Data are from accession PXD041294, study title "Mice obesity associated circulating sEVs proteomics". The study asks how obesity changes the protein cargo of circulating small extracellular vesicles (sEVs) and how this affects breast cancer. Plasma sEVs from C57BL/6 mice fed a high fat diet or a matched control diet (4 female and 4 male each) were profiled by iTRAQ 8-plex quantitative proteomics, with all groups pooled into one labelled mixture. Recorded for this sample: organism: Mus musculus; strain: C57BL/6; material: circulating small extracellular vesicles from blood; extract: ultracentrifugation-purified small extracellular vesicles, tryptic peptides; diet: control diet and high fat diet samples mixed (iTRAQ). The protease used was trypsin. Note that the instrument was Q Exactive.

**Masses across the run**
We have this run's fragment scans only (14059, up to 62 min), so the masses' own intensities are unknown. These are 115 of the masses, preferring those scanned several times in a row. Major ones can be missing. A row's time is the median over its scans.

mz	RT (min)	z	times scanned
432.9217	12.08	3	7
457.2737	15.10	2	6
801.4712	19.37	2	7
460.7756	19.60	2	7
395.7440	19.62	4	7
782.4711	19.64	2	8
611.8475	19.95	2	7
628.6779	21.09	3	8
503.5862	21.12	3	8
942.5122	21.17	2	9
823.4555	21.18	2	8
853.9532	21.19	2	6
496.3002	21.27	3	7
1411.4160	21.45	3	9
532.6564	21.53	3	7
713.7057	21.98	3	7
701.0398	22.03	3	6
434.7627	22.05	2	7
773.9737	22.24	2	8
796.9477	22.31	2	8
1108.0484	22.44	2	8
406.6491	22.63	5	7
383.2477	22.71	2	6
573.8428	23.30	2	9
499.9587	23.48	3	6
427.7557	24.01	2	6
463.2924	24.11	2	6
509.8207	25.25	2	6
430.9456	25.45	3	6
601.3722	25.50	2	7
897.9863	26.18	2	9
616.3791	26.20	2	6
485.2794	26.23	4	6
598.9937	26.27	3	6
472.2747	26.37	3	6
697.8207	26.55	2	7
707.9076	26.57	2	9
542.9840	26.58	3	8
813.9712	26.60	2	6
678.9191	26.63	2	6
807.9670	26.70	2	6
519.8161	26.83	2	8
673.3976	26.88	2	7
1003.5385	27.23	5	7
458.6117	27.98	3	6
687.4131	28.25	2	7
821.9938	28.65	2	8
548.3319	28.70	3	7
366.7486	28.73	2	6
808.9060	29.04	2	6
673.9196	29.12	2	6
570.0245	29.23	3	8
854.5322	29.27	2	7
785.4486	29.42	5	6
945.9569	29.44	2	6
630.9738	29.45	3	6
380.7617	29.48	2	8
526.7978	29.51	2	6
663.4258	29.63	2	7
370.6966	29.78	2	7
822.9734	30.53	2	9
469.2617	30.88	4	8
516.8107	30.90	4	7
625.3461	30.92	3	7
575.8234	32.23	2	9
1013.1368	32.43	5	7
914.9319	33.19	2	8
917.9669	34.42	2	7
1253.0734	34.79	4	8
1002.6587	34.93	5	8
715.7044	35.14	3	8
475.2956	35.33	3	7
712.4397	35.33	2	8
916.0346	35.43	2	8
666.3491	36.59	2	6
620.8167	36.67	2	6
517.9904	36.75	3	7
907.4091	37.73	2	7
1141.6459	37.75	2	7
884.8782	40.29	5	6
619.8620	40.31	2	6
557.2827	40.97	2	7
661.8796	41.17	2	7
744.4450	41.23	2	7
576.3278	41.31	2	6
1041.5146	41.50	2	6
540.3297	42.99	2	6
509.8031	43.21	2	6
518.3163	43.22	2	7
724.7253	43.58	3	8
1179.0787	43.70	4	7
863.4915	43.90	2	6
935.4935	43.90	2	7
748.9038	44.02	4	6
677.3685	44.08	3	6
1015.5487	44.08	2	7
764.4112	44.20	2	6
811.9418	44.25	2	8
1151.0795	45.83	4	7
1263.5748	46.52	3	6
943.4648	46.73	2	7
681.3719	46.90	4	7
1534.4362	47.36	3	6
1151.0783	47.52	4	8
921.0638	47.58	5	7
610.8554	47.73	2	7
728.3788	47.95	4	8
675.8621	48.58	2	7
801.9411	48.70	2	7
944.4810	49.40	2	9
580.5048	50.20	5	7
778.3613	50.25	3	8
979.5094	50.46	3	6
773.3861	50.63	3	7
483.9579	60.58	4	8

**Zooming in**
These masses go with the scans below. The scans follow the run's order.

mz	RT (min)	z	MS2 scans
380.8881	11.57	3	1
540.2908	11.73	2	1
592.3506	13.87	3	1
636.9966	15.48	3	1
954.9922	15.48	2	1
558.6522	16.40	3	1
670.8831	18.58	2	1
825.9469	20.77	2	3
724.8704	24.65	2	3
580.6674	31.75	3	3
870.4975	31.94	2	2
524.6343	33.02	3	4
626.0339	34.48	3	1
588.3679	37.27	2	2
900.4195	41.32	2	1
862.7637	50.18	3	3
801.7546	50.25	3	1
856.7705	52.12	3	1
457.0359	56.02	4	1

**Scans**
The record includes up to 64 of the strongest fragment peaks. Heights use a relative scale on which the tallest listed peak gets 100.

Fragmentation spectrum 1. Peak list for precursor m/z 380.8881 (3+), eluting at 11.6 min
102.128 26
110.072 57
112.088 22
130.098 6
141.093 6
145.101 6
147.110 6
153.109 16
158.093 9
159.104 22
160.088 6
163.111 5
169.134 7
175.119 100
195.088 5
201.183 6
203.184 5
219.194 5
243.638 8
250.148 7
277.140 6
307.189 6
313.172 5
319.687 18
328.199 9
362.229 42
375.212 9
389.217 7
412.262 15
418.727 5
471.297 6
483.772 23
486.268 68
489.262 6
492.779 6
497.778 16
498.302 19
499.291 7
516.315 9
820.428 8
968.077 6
Fragment ions:
- y1, 175.119
- y3, 389.217
- y4, 486.268
- y4^2, 243.638
- b1, 362.229
- b2, 499.291
- b2^2, 250.148
- b3^2, 328.199
- b6^2, 483.772
- y1-NH3, 158.093
- y5-NH3^2, 313.172
- b3-NH3^2, 319.687
- a2, 471.297
- precursor-NH3^3, 375.212
- imm. H, 110.072
- imm. R-NH3, 112.088
Proposed peptide: [iTRAQ8plex]-GHRPVDR
Match confidence: 0.90

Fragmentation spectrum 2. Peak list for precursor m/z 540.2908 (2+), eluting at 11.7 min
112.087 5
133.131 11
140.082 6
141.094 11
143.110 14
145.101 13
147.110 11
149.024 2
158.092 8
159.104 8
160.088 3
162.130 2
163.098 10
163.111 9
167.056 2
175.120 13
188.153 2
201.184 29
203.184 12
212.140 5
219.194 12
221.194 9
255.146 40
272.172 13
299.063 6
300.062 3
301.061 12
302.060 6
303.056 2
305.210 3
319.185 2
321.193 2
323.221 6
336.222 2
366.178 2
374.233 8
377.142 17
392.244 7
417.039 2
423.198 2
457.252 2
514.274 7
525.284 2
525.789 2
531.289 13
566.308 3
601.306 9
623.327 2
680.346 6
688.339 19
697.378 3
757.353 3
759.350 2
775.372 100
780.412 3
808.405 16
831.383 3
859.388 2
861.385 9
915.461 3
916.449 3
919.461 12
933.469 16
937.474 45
Fragment ions:
- y1, 175.120
- y2, 272.172
- y4, 457.252
- y5, 514.274
- y6, 601.306
- y7, 688.339
- b1, 392.244
- b3, 566.308
- b4, 623.327
- b5, 680.346
- b6, 808.405
- y1-NH3, 158.092
- y2-NH3, 255.146
- a6, 780.412
- precursor-H2O^2, 531.289
- imm. R-NH3, 112.087
- cleaved tag, 305.210
Proposed peptide: [iTRAQ8plex]-SSSGGQPR
Match confidence: 0.99

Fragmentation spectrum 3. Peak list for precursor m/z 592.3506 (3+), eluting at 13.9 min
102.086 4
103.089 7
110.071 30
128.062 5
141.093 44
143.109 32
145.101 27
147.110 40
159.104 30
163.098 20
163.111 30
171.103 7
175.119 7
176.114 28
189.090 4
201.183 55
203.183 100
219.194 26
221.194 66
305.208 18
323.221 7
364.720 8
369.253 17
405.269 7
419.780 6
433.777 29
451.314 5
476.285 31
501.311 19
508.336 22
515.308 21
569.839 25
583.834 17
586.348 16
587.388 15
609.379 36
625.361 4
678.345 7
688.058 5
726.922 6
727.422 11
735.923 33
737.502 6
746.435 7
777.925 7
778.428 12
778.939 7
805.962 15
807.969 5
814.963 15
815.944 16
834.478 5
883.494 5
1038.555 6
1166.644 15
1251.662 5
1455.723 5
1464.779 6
Fragment ions:
- y1, 451.314
- y2, 508.336
- y3, 609.379
- y4, 746.435
- y6, 1038.555
- b1, 737.502
- b1^2, 369.253
- b2^2, 433.777
- b3^2, 515.308
- b4, 1166.644
- b4^2, 583.834
- y4-H2O^2, 364.720
- b5-H2O^2, 625.361
- precursor-H2O^3, 586.348
- imm. H, 110.071
- cleaved tag, 305.208
Proposed peptide: [iTRAQ8plex]-K[iTRAQ8plex]EYHTGK[iTRAQ8plex]
Match confidence: 0.90

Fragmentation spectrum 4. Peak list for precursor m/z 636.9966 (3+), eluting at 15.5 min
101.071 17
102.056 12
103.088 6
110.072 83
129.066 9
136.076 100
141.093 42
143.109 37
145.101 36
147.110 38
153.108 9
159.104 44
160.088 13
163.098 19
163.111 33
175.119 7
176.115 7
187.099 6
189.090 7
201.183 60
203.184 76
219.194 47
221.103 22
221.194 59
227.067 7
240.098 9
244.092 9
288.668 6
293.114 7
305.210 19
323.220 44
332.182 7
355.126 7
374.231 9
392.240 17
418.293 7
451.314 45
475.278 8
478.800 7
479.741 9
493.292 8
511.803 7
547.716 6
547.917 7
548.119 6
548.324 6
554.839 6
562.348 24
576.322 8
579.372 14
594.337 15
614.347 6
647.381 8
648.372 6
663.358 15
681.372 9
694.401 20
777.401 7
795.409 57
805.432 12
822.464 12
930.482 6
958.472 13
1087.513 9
Fragment ions:
- y1, 451.314
- y2, 579.372
- y3, 694.401
- y4, 822.464
- b1, 392.240
- b2, 493.292
- b3, 594.337
- b4, 681.372
- b5, 795.409
- b6, 958.472
- b7, 1087.513
- y2-NH3, 562.348
- y4-NH3, 805.432
- b2-H2O, 475.278
- b3-H2O, 576.322
- b4-H2O, 663.358
- b5-H2O, 777.401
- a6, 930.482
- imm. Q, 101.071
- imm. E, 102.056
- imm. Y, 136.076
- cleaved tag, 305.210
Proposed peptide: [iTRAQ8plex]-STTSNYEQDQK[iTRAQ8plex]
Match confidence: 0.99

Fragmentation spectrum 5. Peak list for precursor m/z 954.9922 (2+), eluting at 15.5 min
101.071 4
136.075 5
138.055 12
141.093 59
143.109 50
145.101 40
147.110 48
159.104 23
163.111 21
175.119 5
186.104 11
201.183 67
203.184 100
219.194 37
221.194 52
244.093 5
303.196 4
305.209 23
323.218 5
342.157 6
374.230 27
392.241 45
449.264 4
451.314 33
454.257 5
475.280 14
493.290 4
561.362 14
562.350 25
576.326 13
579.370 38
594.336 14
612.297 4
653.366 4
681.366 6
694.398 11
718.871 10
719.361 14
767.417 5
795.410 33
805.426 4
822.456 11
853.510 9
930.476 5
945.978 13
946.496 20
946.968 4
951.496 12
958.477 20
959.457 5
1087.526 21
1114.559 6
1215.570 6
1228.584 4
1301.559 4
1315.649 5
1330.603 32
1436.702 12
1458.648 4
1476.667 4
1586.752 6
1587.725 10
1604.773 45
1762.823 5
The same neutral mass as scan 4, in a different charge state and at about the same time. Recurring here: that scan's b3, b4, b5, b6, y1, y2, y3 and y4.
Fragment ions:
- y1, 451.314
- y2, 579.370
- y3, 694.398
- y4, 822.456
- y5, 951.496
- y6, 1114.559
- b1, 392.241
- b2, 493.290
- b3, 594.336
- b4, 681.366
- b5, 795.410
- b6, 958.477
- b8, 1215.570
- b9, 1330.603
- b10, 1458.648
- y2-H2O, 561.362
- y2-NH3, 562.350
- y4-NH3, 805.426
- b2-H2O, 475.280
- b3-H2O, 576.326
- a5, 767.417
- a6, 930.476
- precursor-H2O^2, 945.978
- imm. Q, 101.071
- imm. Y, 136.075
- cleaved tag, 305.209
Proposed peptide: [iTRAQ8plex]-STTSNYEQDQK[iTRAQ8plex]
Match confidence: 0.99

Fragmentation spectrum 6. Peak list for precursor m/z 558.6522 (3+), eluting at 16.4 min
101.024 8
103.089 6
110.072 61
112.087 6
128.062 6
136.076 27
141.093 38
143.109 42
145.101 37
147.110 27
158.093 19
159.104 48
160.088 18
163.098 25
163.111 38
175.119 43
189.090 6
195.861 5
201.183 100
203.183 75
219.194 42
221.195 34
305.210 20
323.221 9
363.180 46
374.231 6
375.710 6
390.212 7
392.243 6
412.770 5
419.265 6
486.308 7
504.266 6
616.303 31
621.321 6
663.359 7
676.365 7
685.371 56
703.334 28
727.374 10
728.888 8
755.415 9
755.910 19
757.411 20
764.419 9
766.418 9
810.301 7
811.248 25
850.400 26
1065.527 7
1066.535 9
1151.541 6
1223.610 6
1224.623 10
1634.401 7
Fragment ions:
- y1, 175.119
- y3, 390.212
- y5, 616.303
- y6, 703.334
- y7, 850.400
- b1, 392.243
- b2^2, 412.770
- b3^2, 486.308
- y1-NH3, 158.093
- imm. R-NH3, 112.087
- cleaved tag, 305.210
Proposed peptide: [iTRAQ8plex]-SK[iTRAQ8plex]FSPENTR
Match confidence: 0.90

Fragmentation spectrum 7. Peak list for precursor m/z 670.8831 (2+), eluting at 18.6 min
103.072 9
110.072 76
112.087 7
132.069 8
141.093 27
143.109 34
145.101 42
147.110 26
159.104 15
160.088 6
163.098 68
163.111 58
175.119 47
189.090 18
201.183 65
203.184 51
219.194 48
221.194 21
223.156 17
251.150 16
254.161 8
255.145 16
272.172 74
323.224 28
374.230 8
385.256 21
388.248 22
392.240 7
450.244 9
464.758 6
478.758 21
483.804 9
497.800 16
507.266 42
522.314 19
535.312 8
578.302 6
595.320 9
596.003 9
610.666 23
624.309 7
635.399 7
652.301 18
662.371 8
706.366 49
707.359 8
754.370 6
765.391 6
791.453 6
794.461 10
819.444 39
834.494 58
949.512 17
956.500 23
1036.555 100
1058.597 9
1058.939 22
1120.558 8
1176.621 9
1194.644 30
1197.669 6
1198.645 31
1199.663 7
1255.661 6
Fragment ions:
- y1, 175.119
- y2, 272.172
- y3, 385.256
- y4, 522.314
- y5, 635.399
- y7, 834.494
- y8, 949.512
- b1, 392.240
- b2, 507.266
- b3, 578.302
- b4, 706.366
- b5, 819.444
- b6, 956.500
- b6^2, 478.758
- y2-H2O, 254.161
- y2-NH3, 255.145
- a5, 791.453
- precursor-NH3^2, 662.371
- int(AQIH), 450.244
- imm. H, 110.072
- imm. R-NH3, 112.087
Proposed peptide: [iTRAQ8plex]-SDAQIHIPR
Match confidence: 0.99

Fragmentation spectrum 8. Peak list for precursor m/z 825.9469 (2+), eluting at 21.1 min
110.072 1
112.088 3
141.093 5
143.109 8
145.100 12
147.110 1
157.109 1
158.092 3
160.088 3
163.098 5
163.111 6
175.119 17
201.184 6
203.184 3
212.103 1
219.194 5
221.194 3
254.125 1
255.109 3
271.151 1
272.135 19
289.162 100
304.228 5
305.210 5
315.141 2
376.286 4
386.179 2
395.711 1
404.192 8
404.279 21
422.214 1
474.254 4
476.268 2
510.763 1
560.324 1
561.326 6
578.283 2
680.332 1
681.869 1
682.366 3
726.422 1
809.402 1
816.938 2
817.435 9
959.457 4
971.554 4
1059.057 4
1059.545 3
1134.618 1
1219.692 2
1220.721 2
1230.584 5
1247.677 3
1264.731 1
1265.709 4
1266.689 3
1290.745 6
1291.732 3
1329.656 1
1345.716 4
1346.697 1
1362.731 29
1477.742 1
Fragment ions: no ion series assigned
Proposed peptide: unknown

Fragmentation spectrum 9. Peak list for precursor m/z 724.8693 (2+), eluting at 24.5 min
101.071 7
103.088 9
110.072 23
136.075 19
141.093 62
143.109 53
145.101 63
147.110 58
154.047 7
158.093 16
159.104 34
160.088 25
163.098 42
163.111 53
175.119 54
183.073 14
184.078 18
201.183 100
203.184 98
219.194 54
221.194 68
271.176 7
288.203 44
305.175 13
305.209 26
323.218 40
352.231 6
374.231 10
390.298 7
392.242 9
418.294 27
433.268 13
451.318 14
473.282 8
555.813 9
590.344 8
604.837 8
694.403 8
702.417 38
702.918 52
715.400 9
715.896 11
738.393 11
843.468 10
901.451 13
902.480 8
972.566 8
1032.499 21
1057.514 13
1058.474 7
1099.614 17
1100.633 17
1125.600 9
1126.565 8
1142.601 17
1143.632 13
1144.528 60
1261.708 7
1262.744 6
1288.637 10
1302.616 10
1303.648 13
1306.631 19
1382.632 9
Fragment ions:
- y1, 175.119
- y2, 288.203
- y9, 1057.514
- b1, 392.242
- b5, 738.393
- b6, 901.451
- b7, 1032.499
- y1-NH3, 158.093
- y2-NH3, 271.176
- imm. Y, 136.075
Proposed peptide: [iTRAQ8plex]-SSSTAYMELR
Match confidence: 0.50
Could also be: [iTRAQ8plex]-SSSATYMELR, 0.40

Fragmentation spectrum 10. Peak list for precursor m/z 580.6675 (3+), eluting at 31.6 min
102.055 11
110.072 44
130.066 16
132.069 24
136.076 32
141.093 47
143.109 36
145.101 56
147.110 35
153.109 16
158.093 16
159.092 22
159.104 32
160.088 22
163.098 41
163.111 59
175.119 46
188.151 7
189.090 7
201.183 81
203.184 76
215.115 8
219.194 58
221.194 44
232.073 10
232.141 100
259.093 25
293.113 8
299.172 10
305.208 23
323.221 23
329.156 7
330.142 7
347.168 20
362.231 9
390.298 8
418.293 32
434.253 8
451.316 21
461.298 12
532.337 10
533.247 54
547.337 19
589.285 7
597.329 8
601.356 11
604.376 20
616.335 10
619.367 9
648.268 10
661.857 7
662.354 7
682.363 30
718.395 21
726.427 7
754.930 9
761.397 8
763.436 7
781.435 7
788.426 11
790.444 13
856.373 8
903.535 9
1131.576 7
Fragment ions:
- y1, 175.119
- y2, 232.141
- y3, 347.168
- y4, 533.247
- y5, 648.268
- y7^2, 597.329
- y8^2, 661.857
- b1, 418.293
- b2, 547.337
- b5^2, 604.376
- b7^2, 754.930
- y1-NH3, 158.093
- y2-NH3, 215.115
- y3-H2O, 329.156
- y3-NH3, 330.142
- a1, 390.298
- imm. W, 159.092
- y8^2 13C, 662.354
Proposed peptide: [iTRAQ8plex]-IQ[Deamidated]LK[iTRAQ8plex]DWN[Deamidated]GR
Match confidence: 0.99

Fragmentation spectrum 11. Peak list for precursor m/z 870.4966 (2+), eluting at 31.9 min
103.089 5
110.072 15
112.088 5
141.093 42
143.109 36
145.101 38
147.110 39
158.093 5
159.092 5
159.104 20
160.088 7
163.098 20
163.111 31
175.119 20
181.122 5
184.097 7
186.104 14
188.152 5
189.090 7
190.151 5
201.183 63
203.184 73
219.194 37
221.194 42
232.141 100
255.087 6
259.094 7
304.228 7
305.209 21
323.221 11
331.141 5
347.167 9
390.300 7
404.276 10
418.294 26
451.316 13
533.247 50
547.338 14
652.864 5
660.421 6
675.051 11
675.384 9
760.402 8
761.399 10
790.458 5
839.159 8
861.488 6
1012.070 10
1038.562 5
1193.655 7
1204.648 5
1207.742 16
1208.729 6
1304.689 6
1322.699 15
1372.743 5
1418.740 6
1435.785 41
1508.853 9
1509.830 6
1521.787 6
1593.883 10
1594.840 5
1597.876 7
Same neutral mass as scan 10, at another charge and at about the same time. Recurring here: that scan's b1, b2, y1, y2, y3 and y4.
Fragment ions:
- y1, 175.119
- y2, 232.141
- y3, 347.167
- y4, 533.247
- y7, 1193.655
- y8, 1322.699
- b1, 418.294
- b2, 547.338
- b3, 660.421
- b5, 1207.742
- b7, 1508.853
- y1-NH3, 158.093
- y8-H2O, 1304.689
- a1, 390.300
- precursor-H2O^2, 861.488
- int(Q[Deamidated]LK[iTRAQ8plex]D), 790.458
- imm. R-NH3, 112.088
- imm. W, 159.092
Proposed peptide: [iTRAQ8plex]-IQ[Deamidated]LK[iTRAQ8plex]DWN[Deamidated]GR
Match confidence: 0.99

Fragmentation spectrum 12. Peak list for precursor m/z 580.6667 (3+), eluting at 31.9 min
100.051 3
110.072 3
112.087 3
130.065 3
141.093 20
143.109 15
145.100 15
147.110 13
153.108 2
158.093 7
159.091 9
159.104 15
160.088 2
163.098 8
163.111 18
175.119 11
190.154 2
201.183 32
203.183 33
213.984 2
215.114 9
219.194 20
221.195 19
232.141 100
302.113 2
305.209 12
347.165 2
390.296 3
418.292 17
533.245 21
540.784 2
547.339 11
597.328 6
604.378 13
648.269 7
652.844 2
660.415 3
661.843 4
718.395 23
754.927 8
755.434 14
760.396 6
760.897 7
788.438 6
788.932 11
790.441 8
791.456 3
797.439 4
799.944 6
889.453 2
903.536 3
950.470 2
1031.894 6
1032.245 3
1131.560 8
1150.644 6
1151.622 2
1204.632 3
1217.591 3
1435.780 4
The same neutral mass as scan 11, at another charge and at about the same time. Recurring here: that scan's b1, b2, b3, y1, y2, y3 and y4.
Fragment ions:
- y1, 175.119
- y2, 232.141
- y3, 347.165
- y4, 533.245
- y5, 648.269
- y6^2, 540.784
- y7^2, 597.328
- y8^2, 661.843
- b1, 418.292
- b2, 547.339
- b3, 660.415
- b5^2, 604.378
- b7^2, 754.927
- y1-NH3, 158.093
- y2-NH3, 215.114
- y8-H2O^2, 652.844
- a1, 390.296
- imm. R-NH3, 112.087
- imm. W, 159.091
- cleaved tag, 305.209
- b7^2 13C, 755.434
Proposed peptide: [iTRAQ8plex]-IQ[Deamidated]LK[iTRAQ8plex]DWN[Deamidated]GR
Match confidence: 0.99

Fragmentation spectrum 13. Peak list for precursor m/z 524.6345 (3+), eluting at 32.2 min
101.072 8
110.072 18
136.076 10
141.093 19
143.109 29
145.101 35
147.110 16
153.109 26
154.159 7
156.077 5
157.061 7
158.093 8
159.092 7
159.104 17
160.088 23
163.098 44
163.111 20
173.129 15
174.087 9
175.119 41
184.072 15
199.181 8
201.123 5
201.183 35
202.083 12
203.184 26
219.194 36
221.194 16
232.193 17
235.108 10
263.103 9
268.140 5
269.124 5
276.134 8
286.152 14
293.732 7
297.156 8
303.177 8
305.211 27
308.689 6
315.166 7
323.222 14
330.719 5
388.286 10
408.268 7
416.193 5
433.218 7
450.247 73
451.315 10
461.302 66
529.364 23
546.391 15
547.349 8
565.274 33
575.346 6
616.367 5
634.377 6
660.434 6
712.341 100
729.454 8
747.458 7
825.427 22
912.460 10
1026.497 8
Fragment ions:
- y1, 175.119
- y2, 303.177
- y3, 450.247
- y4, 565.274
- y5, 712.341
- y6, 825.427
- y7, 912.460
- y8, 1026.497
- b2, 546.391
- b3, 660.434
- b3^2, 330.719
- b4, 747.458
- y1-NH3, 158.093
- y2-NH3, 286.152
- y3-NH3, 433.218
- b2-NH3, 529.364
- b4-H2O, 729.454
- int(NSL-H2O), 297.156
- int(NSL), 315.166
- imm. Q, 101.072
- cleaved tag, 305.211
Proposed peptide: LK[iTRAQ8plex]NSLFDFQR
Match confidence: 0.99

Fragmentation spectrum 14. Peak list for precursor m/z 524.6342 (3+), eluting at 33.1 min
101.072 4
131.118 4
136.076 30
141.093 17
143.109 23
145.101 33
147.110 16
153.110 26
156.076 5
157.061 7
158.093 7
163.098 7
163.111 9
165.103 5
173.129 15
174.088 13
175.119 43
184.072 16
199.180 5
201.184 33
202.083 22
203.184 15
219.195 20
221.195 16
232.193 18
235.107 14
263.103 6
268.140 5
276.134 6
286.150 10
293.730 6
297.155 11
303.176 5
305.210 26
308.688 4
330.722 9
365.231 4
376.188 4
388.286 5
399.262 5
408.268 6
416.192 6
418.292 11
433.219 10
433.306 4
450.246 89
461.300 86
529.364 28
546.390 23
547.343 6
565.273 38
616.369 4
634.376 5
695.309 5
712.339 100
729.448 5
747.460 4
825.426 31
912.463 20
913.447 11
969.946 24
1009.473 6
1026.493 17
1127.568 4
The same precursor as scan 13. Recurring here: scan 13's y1, y2, y3, y4, y5, y6, y7 and y8.
Fragment ions:
- y1, 175.119
- y2, 303.176
- y3, 450.246
- y4, 565.273
- y5, 712.339
- y6, 825.426
- y7, 912.463
- y8, 1026.493
- b2, 546.390
- b3^2, 330.722
- b4, 747.460
- y1-NH3, 158.093
- y2-NH3, 286.150
- y3-NH3, 433.219
- y5-NH3, 695.309
- y8-NH3, 1009.473
- b2-NH3, 529.364
- b4-H2O, 729.448
- b4-H2O^2, 365.231
- int(NS-CO), 174.088
- int(NS-H2O), 184.072
- int(NS), 202.083
- int(FD-CO), 235.107
- int(FD), 263.103
- int(FQ), 276.134
- int(LFD), 376.188
- imm. Q, 101.072
- cleaved tag, 305.210
Proposed peptide: LK[iTRAQ8plex]NSLFDFQR
Match confidence: 0.99

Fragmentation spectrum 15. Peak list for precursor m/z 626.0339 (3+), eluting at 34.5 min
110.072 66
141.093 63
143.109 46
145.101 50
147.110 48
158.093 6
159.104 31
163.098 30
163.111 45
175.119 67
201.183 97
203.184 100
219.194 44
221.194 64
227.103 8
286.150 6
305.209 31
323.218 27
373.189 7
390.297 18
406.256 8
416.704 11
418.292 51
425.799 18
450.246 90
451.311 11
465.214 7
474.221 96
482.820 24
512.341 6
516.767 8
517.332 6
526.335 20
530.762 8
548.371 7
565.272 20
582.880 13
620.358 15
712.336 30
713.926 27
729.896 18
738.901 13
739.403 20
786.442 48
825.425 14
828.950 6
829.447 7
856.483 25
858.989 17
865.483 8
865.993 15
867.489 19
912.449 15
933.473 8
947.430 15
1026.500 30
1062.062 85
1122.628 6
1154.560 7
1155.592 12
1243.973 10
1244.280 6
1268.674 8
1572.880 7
Compared with scan 13, this peptide measures about 304.20 Da heavier. Recurring here: that scan's y1, y3, y4, y5, y6, y7 and y8. Moved by the same mass, divided by the ion's charge: that scan's b3^2 to 482.820.
Fragment ions:
- y1, 175.119
- y3, 450.246
- y4, 565.272
- y5, 712.336
- y6, 825.425
- y7, 912.449
- y8, 1026.500
- y9^2, 729.896
- b1, 418.292
- b2^2, 425.799
- b3^2, 482.820
- b4^2, 526.335
- b5^2, 582.880
- b7^2, 713.926
- y1-NH3, 158.093
- y2-NH3, 286.150
- b4-H2O^2, 517.332
- a1, 390.297
- precursor-NH3^3, 620.358
- cleaved tag, 305.209
Proposed peptide: [iTRAQ8plex]-LK[iTRAQ8plex]NSLFDFQR
Match confidence: 0.99

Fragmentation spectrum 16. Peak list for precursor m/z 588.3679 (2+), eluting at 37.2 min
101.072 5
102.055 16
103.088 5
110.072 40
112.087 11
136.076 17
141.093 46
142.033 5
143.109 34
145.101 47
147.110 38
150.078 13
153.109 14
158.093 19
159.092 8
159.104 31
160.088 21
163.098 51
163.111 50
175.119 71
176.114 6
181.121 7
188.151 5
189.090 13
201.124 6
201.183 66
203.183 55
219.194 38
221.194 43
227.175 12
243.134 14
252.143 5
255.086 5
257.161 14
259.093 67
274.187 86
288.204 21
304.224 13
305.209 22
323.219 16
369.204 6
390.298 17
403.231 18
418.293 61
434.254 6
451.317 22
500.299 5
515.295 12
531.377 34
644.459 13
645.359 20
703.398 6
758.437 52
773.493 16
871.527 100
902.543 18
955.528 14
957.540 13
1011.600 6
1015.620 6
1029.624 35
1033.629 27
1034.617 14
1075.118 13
Fragment ions:
- y1, 175.119
- y2, 274.187
- y3, 403.231
- y5, 645.359
- y6, 758.437
- b1, 418.293
- b2, 531.377
- b3, 644.459
- b4, 773.493
- b5, 902.543
- y1-NH3, 158.093
- y2-NH3, 257.161
- a1, 390.298
- imm. E, 102.055
- imm. R-NH3, 112.087
- cleaved tag, 305.209
Proposed peptide: [iTRAQ8plex]-IILEEVR
Match confidence: 0.99

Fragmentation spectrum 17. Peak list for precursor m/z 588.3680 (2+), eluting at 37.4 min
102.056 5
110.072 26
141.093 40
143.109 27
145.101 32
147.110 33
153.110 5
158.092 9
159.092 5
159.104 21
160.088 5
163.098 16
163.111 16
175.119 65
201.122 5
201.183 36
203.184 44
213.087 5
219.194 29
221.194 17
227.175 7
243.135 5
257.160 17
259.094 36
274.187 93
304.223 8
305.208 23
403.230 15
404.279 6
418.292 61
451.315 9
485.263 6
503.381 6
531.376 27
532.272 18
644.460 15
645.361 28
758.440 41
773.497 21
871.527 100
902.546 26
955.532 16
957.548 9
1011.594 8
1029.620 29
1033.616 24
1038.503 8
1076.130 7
Same precursor as scan 16 and at about the same time. The peaks in common include that scan's b3, b4, b5, y1, y2, y3, y5 and y6.
Fragment ions:
- y1, 175.119
- y2, 274.187
- y3, 403.230
- y4, 532.272
- y5, 645.361
- y6, 758.440
- b1, 418.292
- b2, 531.376
- b3, 644.460
- b4, 773.497
- b5, 902.546
- y1-NH3, 158.092
- y2-NH3, 257.160
- a2, 503.381
- int(ILEE), 485.263
- imm. E, 102.056
Proposed peptide: [iTRAQ8plex]-IILEEVR
Match confidence: 0.99

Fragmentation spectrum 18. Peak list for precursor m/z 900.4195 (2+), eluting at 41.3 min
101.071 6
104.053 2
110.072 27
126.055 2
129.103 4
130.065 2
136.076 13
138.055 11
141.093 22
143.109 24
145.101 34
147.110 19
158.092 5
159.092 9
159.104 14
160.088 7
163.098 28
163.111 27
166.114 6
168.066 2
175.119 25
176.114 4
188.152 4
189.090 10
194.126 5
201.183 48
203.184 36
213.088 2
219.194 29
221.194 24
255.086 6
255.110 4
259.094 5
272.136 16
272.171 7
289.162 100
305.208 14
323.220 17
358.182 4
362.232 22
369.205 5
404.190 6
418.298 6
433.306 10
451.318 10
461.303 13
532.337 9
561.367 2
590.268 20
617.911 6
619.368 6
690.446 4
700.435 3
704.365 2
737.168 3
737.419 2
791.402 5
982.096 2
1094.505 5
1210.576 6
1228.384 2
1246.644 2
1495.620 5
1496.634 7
Fragment ions:
- y1, 175.119
- y2, 289.162
- y3, 404.190
- y4, 590.268
- b1, 362.232
- b2, 461.303
- b3, 532.337
- b4, 619.368
- b9, 1210.576
- y1-NH3, 158.092
- y2-NH3, 272.136
- b5-H2O, 700.435
- a2, 433.306
- imm. W, 159.092
Proposed peptide: [+304.2054]-GVASVC[+45.9877]VEDWN[+0.9840]NR
Match confidence: 0.90

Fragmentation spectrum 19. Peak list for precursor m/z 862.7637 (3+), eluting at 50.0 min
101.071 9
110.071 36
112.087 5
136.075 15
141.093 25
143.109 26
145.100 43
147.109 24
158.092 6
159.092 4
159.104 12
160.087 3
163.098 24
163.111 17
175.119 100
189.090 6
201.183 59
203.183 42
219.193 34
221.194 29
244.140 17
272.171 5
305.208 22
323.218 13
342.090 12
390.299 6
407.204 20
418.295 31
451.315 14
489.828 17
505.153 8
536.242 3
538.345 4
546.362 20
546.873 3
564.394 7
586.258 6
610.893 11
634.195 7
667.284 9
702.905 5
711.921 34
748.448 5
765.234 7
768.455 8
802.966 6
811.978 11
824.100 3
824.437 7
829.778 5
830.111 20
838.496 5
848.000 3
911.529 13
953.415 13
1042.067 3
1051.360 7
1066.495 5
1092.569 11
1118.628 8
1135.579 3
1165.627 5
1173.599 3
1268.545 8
Fragment ions:
- y1, 175.119
- b1, 418.295
- b3^2, 489.828
- b5^2, 610.893
- b7^2, 711.921
- b8^2, 768.455
- b9^2, 811.978
- b11^2, 911.529
- y1-NH3, 158.092
- b9-H2O^2, 802.966
- b10-H2O^2, 838.496
- a1, 390.299
- imm. Q, 101.071
- imm. R-NH3, 112.087
- imm. Y, 136.075
Proposed peptide: [+304.2054]-IQK[+304.2054]LESDISAQM[+15.9949]EYC[+45.9877]R at M+2
Match confidence: 0.30
Could also be: [+304.2054]-IQK[+304.2054]LESDISAQ[+0.9840]M[+15.9949]EYC[+45.9877]R at M+1, 0.20; another sequence or form, 0.50

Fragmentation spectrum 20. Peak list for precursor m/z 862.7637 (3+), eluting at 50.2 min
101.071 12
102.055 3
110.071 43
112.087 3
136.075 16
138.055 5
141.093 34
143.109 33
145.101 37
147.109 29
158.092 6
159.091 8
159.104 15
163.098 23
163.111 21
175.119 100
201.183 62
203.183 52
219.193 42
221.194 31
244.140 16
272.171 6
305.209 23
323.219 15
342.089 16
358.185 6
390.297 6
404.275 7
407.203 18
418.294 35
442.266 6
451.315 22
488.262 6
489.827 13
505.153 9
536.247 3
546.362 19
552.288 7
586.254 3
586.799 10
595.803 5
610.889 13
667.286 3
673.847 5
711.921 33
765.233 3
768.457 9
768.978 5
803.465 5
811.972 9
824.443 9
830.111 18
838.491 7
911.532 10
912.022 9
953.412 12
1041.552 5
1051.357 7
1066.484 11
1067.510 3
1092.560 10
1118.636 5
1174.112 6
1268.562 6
Fragment ions:
- y1, 175.119
- b1, 418.294
- b2, 546.362
- b3^2, 489.827
- b5^2, 610.889
- b7^2, 711.921
- b8^2, 768.457
- b9^2, 811.972
- b11^2, 912.022
- y1-NH3, 158.092
- b9-NH3^2, 803.465
- b10-H2O^2, 838.491
- b13-NH3^2, 1041.552
- a1, 390.297
- imm. Q, 101.071
- imm. E, 102.055
- imm. R-NH3, 112.087
- imm. Y, 136.075
- cleaved tag, 305.209
Proposed peptide: [+304.2054]-IQK[+304.2054]LESDISAQ[+0.9840]M[+15.9949]EYC[+45.9877]R at M+1
Match confidence: 0.25
Could also be: [+304.2054]-IQK[+304.2054]LESDISAQM[+15.9949]EYC[+45.9877]R at M+2, 0.10; another sequence or form, 0.65

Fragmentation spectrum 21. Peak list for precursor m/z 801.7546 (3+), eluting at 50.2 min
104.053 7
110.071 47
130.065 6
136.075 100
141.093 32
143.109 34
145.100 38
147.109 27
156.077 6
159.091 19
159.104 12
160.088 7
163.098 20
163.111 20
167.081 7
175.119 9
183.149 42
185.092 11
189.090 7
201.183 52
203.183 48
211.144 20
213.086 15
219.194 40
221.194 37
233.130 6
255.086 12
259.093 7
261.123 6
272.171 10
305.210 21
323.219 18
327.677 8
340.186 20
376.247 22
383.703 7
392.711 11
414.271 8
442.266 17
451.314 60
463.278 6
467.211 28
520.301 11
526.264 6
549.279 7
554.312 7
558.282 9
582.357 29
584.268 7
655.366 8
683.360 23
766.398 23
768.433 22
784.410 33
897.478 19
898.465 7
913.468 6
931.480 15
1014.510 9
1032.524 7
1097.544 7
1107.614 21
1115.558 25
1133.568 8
Fragment ions:
- y1, 451.314
- y2, 582.357
- y3, 768.433
- y4, 897.478
- y6, 1107.614
- y6^2, 554.312
- y14^2, 1014.510
- b1, 376.247
- b2, 463.278
- b3, 520.301
- b4, 683.360
- b5, 784.410
- b6, 931.480
- b7, 1032.524
- b8, 1133.568
- b5-H2O, 766.398
- b6-H2O, 913.468
- b8-H2O, 1115.558
- a4, 655.366
- int(PIE), 340.186
- int(PIEW), 526.264
- imm. M, 104.053
- imm. Y, 136.075
- imm. W, 159.091
- cleaved tag, 305.210
Proposed peptide: [iTRAQ8plex]-ASGYTFTTYPIEWMK[iTRAQ8plex]
Match confidence: 0.99

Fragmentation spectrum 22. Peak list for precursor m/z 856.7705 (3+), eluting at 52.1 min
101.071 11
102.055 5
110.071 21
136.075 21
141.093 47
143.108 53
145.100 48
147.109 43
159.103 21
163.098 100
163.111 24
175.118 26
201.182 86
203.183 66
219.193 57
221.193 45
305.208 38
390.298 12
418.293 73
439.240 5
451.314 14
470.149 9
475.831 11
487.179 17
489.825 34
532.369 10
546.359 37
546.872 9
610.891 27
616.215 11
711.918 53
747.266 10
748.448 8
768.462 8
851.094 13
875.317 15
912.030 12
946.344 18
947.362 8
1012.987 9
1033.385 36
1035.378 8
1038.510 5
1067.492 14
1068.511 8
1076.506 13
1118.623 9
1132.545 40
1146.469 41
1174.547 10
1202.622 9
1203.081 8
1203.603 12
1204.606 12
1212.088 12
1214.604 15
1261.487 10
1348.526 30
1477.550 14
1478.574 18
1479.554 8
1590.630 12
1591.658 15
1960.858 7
Fragment ions:
- y1, 175.118
- y3, 487.179
- y4, 616.215
- y5, 747.266
- y6, 875.317
- y7, 946.344
- y8, 1033.385
- y9, 1146.469
- y10, 1261.487
- y11, 1348.526
- y12, 1477.550
- y13, 1590.630
- b1, 418.293
- b2, 546.359
- b3^2, 489.825
- b5^2, 610.891
- b7^2, 711.918
- b8^2, 768.462
- y3-NH3, 470.149
- y15-NH3^2, 1067.492
- a1, 390.298
- precursor-NH3^3, 851.094
- imm. Q, 101.071
- imm. E, 102.055
- imm. Y, 136.075
- cleaved tag, 305.208
Proposed peptide: [+304.2054]-IQK[+304.2054]LESDISAQMEYC[+45.9877]R
Match confidence: 0.90

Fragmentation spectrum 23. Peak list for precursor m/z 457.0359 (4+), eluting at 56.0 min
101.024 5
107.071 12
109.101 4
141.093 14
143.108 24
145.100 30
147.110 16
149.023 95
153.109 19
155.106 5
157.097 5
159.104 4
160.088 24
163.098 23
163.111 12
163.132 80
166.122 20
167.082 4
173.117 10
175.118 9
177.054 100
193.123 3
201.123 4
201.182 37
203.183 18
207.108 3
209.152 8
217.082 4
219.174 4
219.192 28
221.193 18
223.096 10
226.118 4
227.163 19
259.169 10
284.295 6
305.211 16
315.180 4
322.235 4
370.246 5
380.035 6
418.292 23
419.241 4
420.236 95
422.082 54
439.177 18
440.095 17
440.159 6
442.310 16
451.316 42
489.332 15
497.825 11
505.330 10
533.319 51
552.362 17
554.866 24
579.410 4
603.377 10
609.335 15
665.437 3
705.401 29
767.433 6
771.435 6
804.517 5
Fragment ions: no ion series assigned
Proposed peptide: unidentified

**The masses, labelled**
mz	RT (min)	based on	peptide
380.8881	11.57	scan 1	[iTRAQ8plex]-GHRPVDR
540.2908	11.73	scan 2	[iTRAQ8plex]-SSSGGQPR
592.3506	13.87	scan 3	[iTRAQ8plex]-K[iTRAQ8plex]EYHTGK[iTRAQ8plex]
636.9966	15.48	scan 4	[iTRAQ8plex]-STTSNYEQDQK[iTRAQ8plex]
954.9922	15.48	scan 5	[iTRAQ8plex]-STTSNYEQDQK[iTRAQ8plex]
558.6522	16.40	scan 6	[iTRAQ8plex]-SK[iTRAQ8plex]FSPENTR
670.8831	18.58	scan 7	[iTRAQ8plex]-SDAQIHIPR
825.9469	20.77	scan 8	unknown
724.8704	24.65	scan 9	[iTRAQ8plex]-SSSTAYMELR (uncertain)
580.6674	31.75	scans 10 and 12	[iTRAQ8plex]-IQ[Deamidated]LK[iTRAQ8plex]DWN[Deamidated]GR
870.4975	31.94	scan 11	[iTRAQ8plex]-IQ[Deamidated]LK[iTRAQ8plex]DWN[Deamidated]GR
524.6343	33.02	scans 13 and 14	LK[iTRAQ8plex]NSLFDFQR
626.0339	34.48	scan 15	[iTRAQ8plex]-LK[iTRAQ8plex]NSLFDFQR
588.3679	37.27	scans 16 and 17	[iTRAQ8plex]-IILEEVR
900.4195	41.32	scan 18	[+304.2054]-GVASVC[+45.9877]VEDWN[+0.9840]NR
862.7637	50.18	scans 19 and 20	[+304.2054]-IQK[+304.2054]LESDISAQM[+15.9949]EYC[+45.9877]R at M+2 (only a guess)
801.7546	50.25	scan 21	[iTRAQ8plex]-ASGYTFTTYPIEWMK[iTRAQ8plex]
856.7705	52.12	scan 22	[+304.2054]-IQK[+304.2054]LESDISAQMEYC[+45.9877]R
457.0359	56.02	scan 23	unknown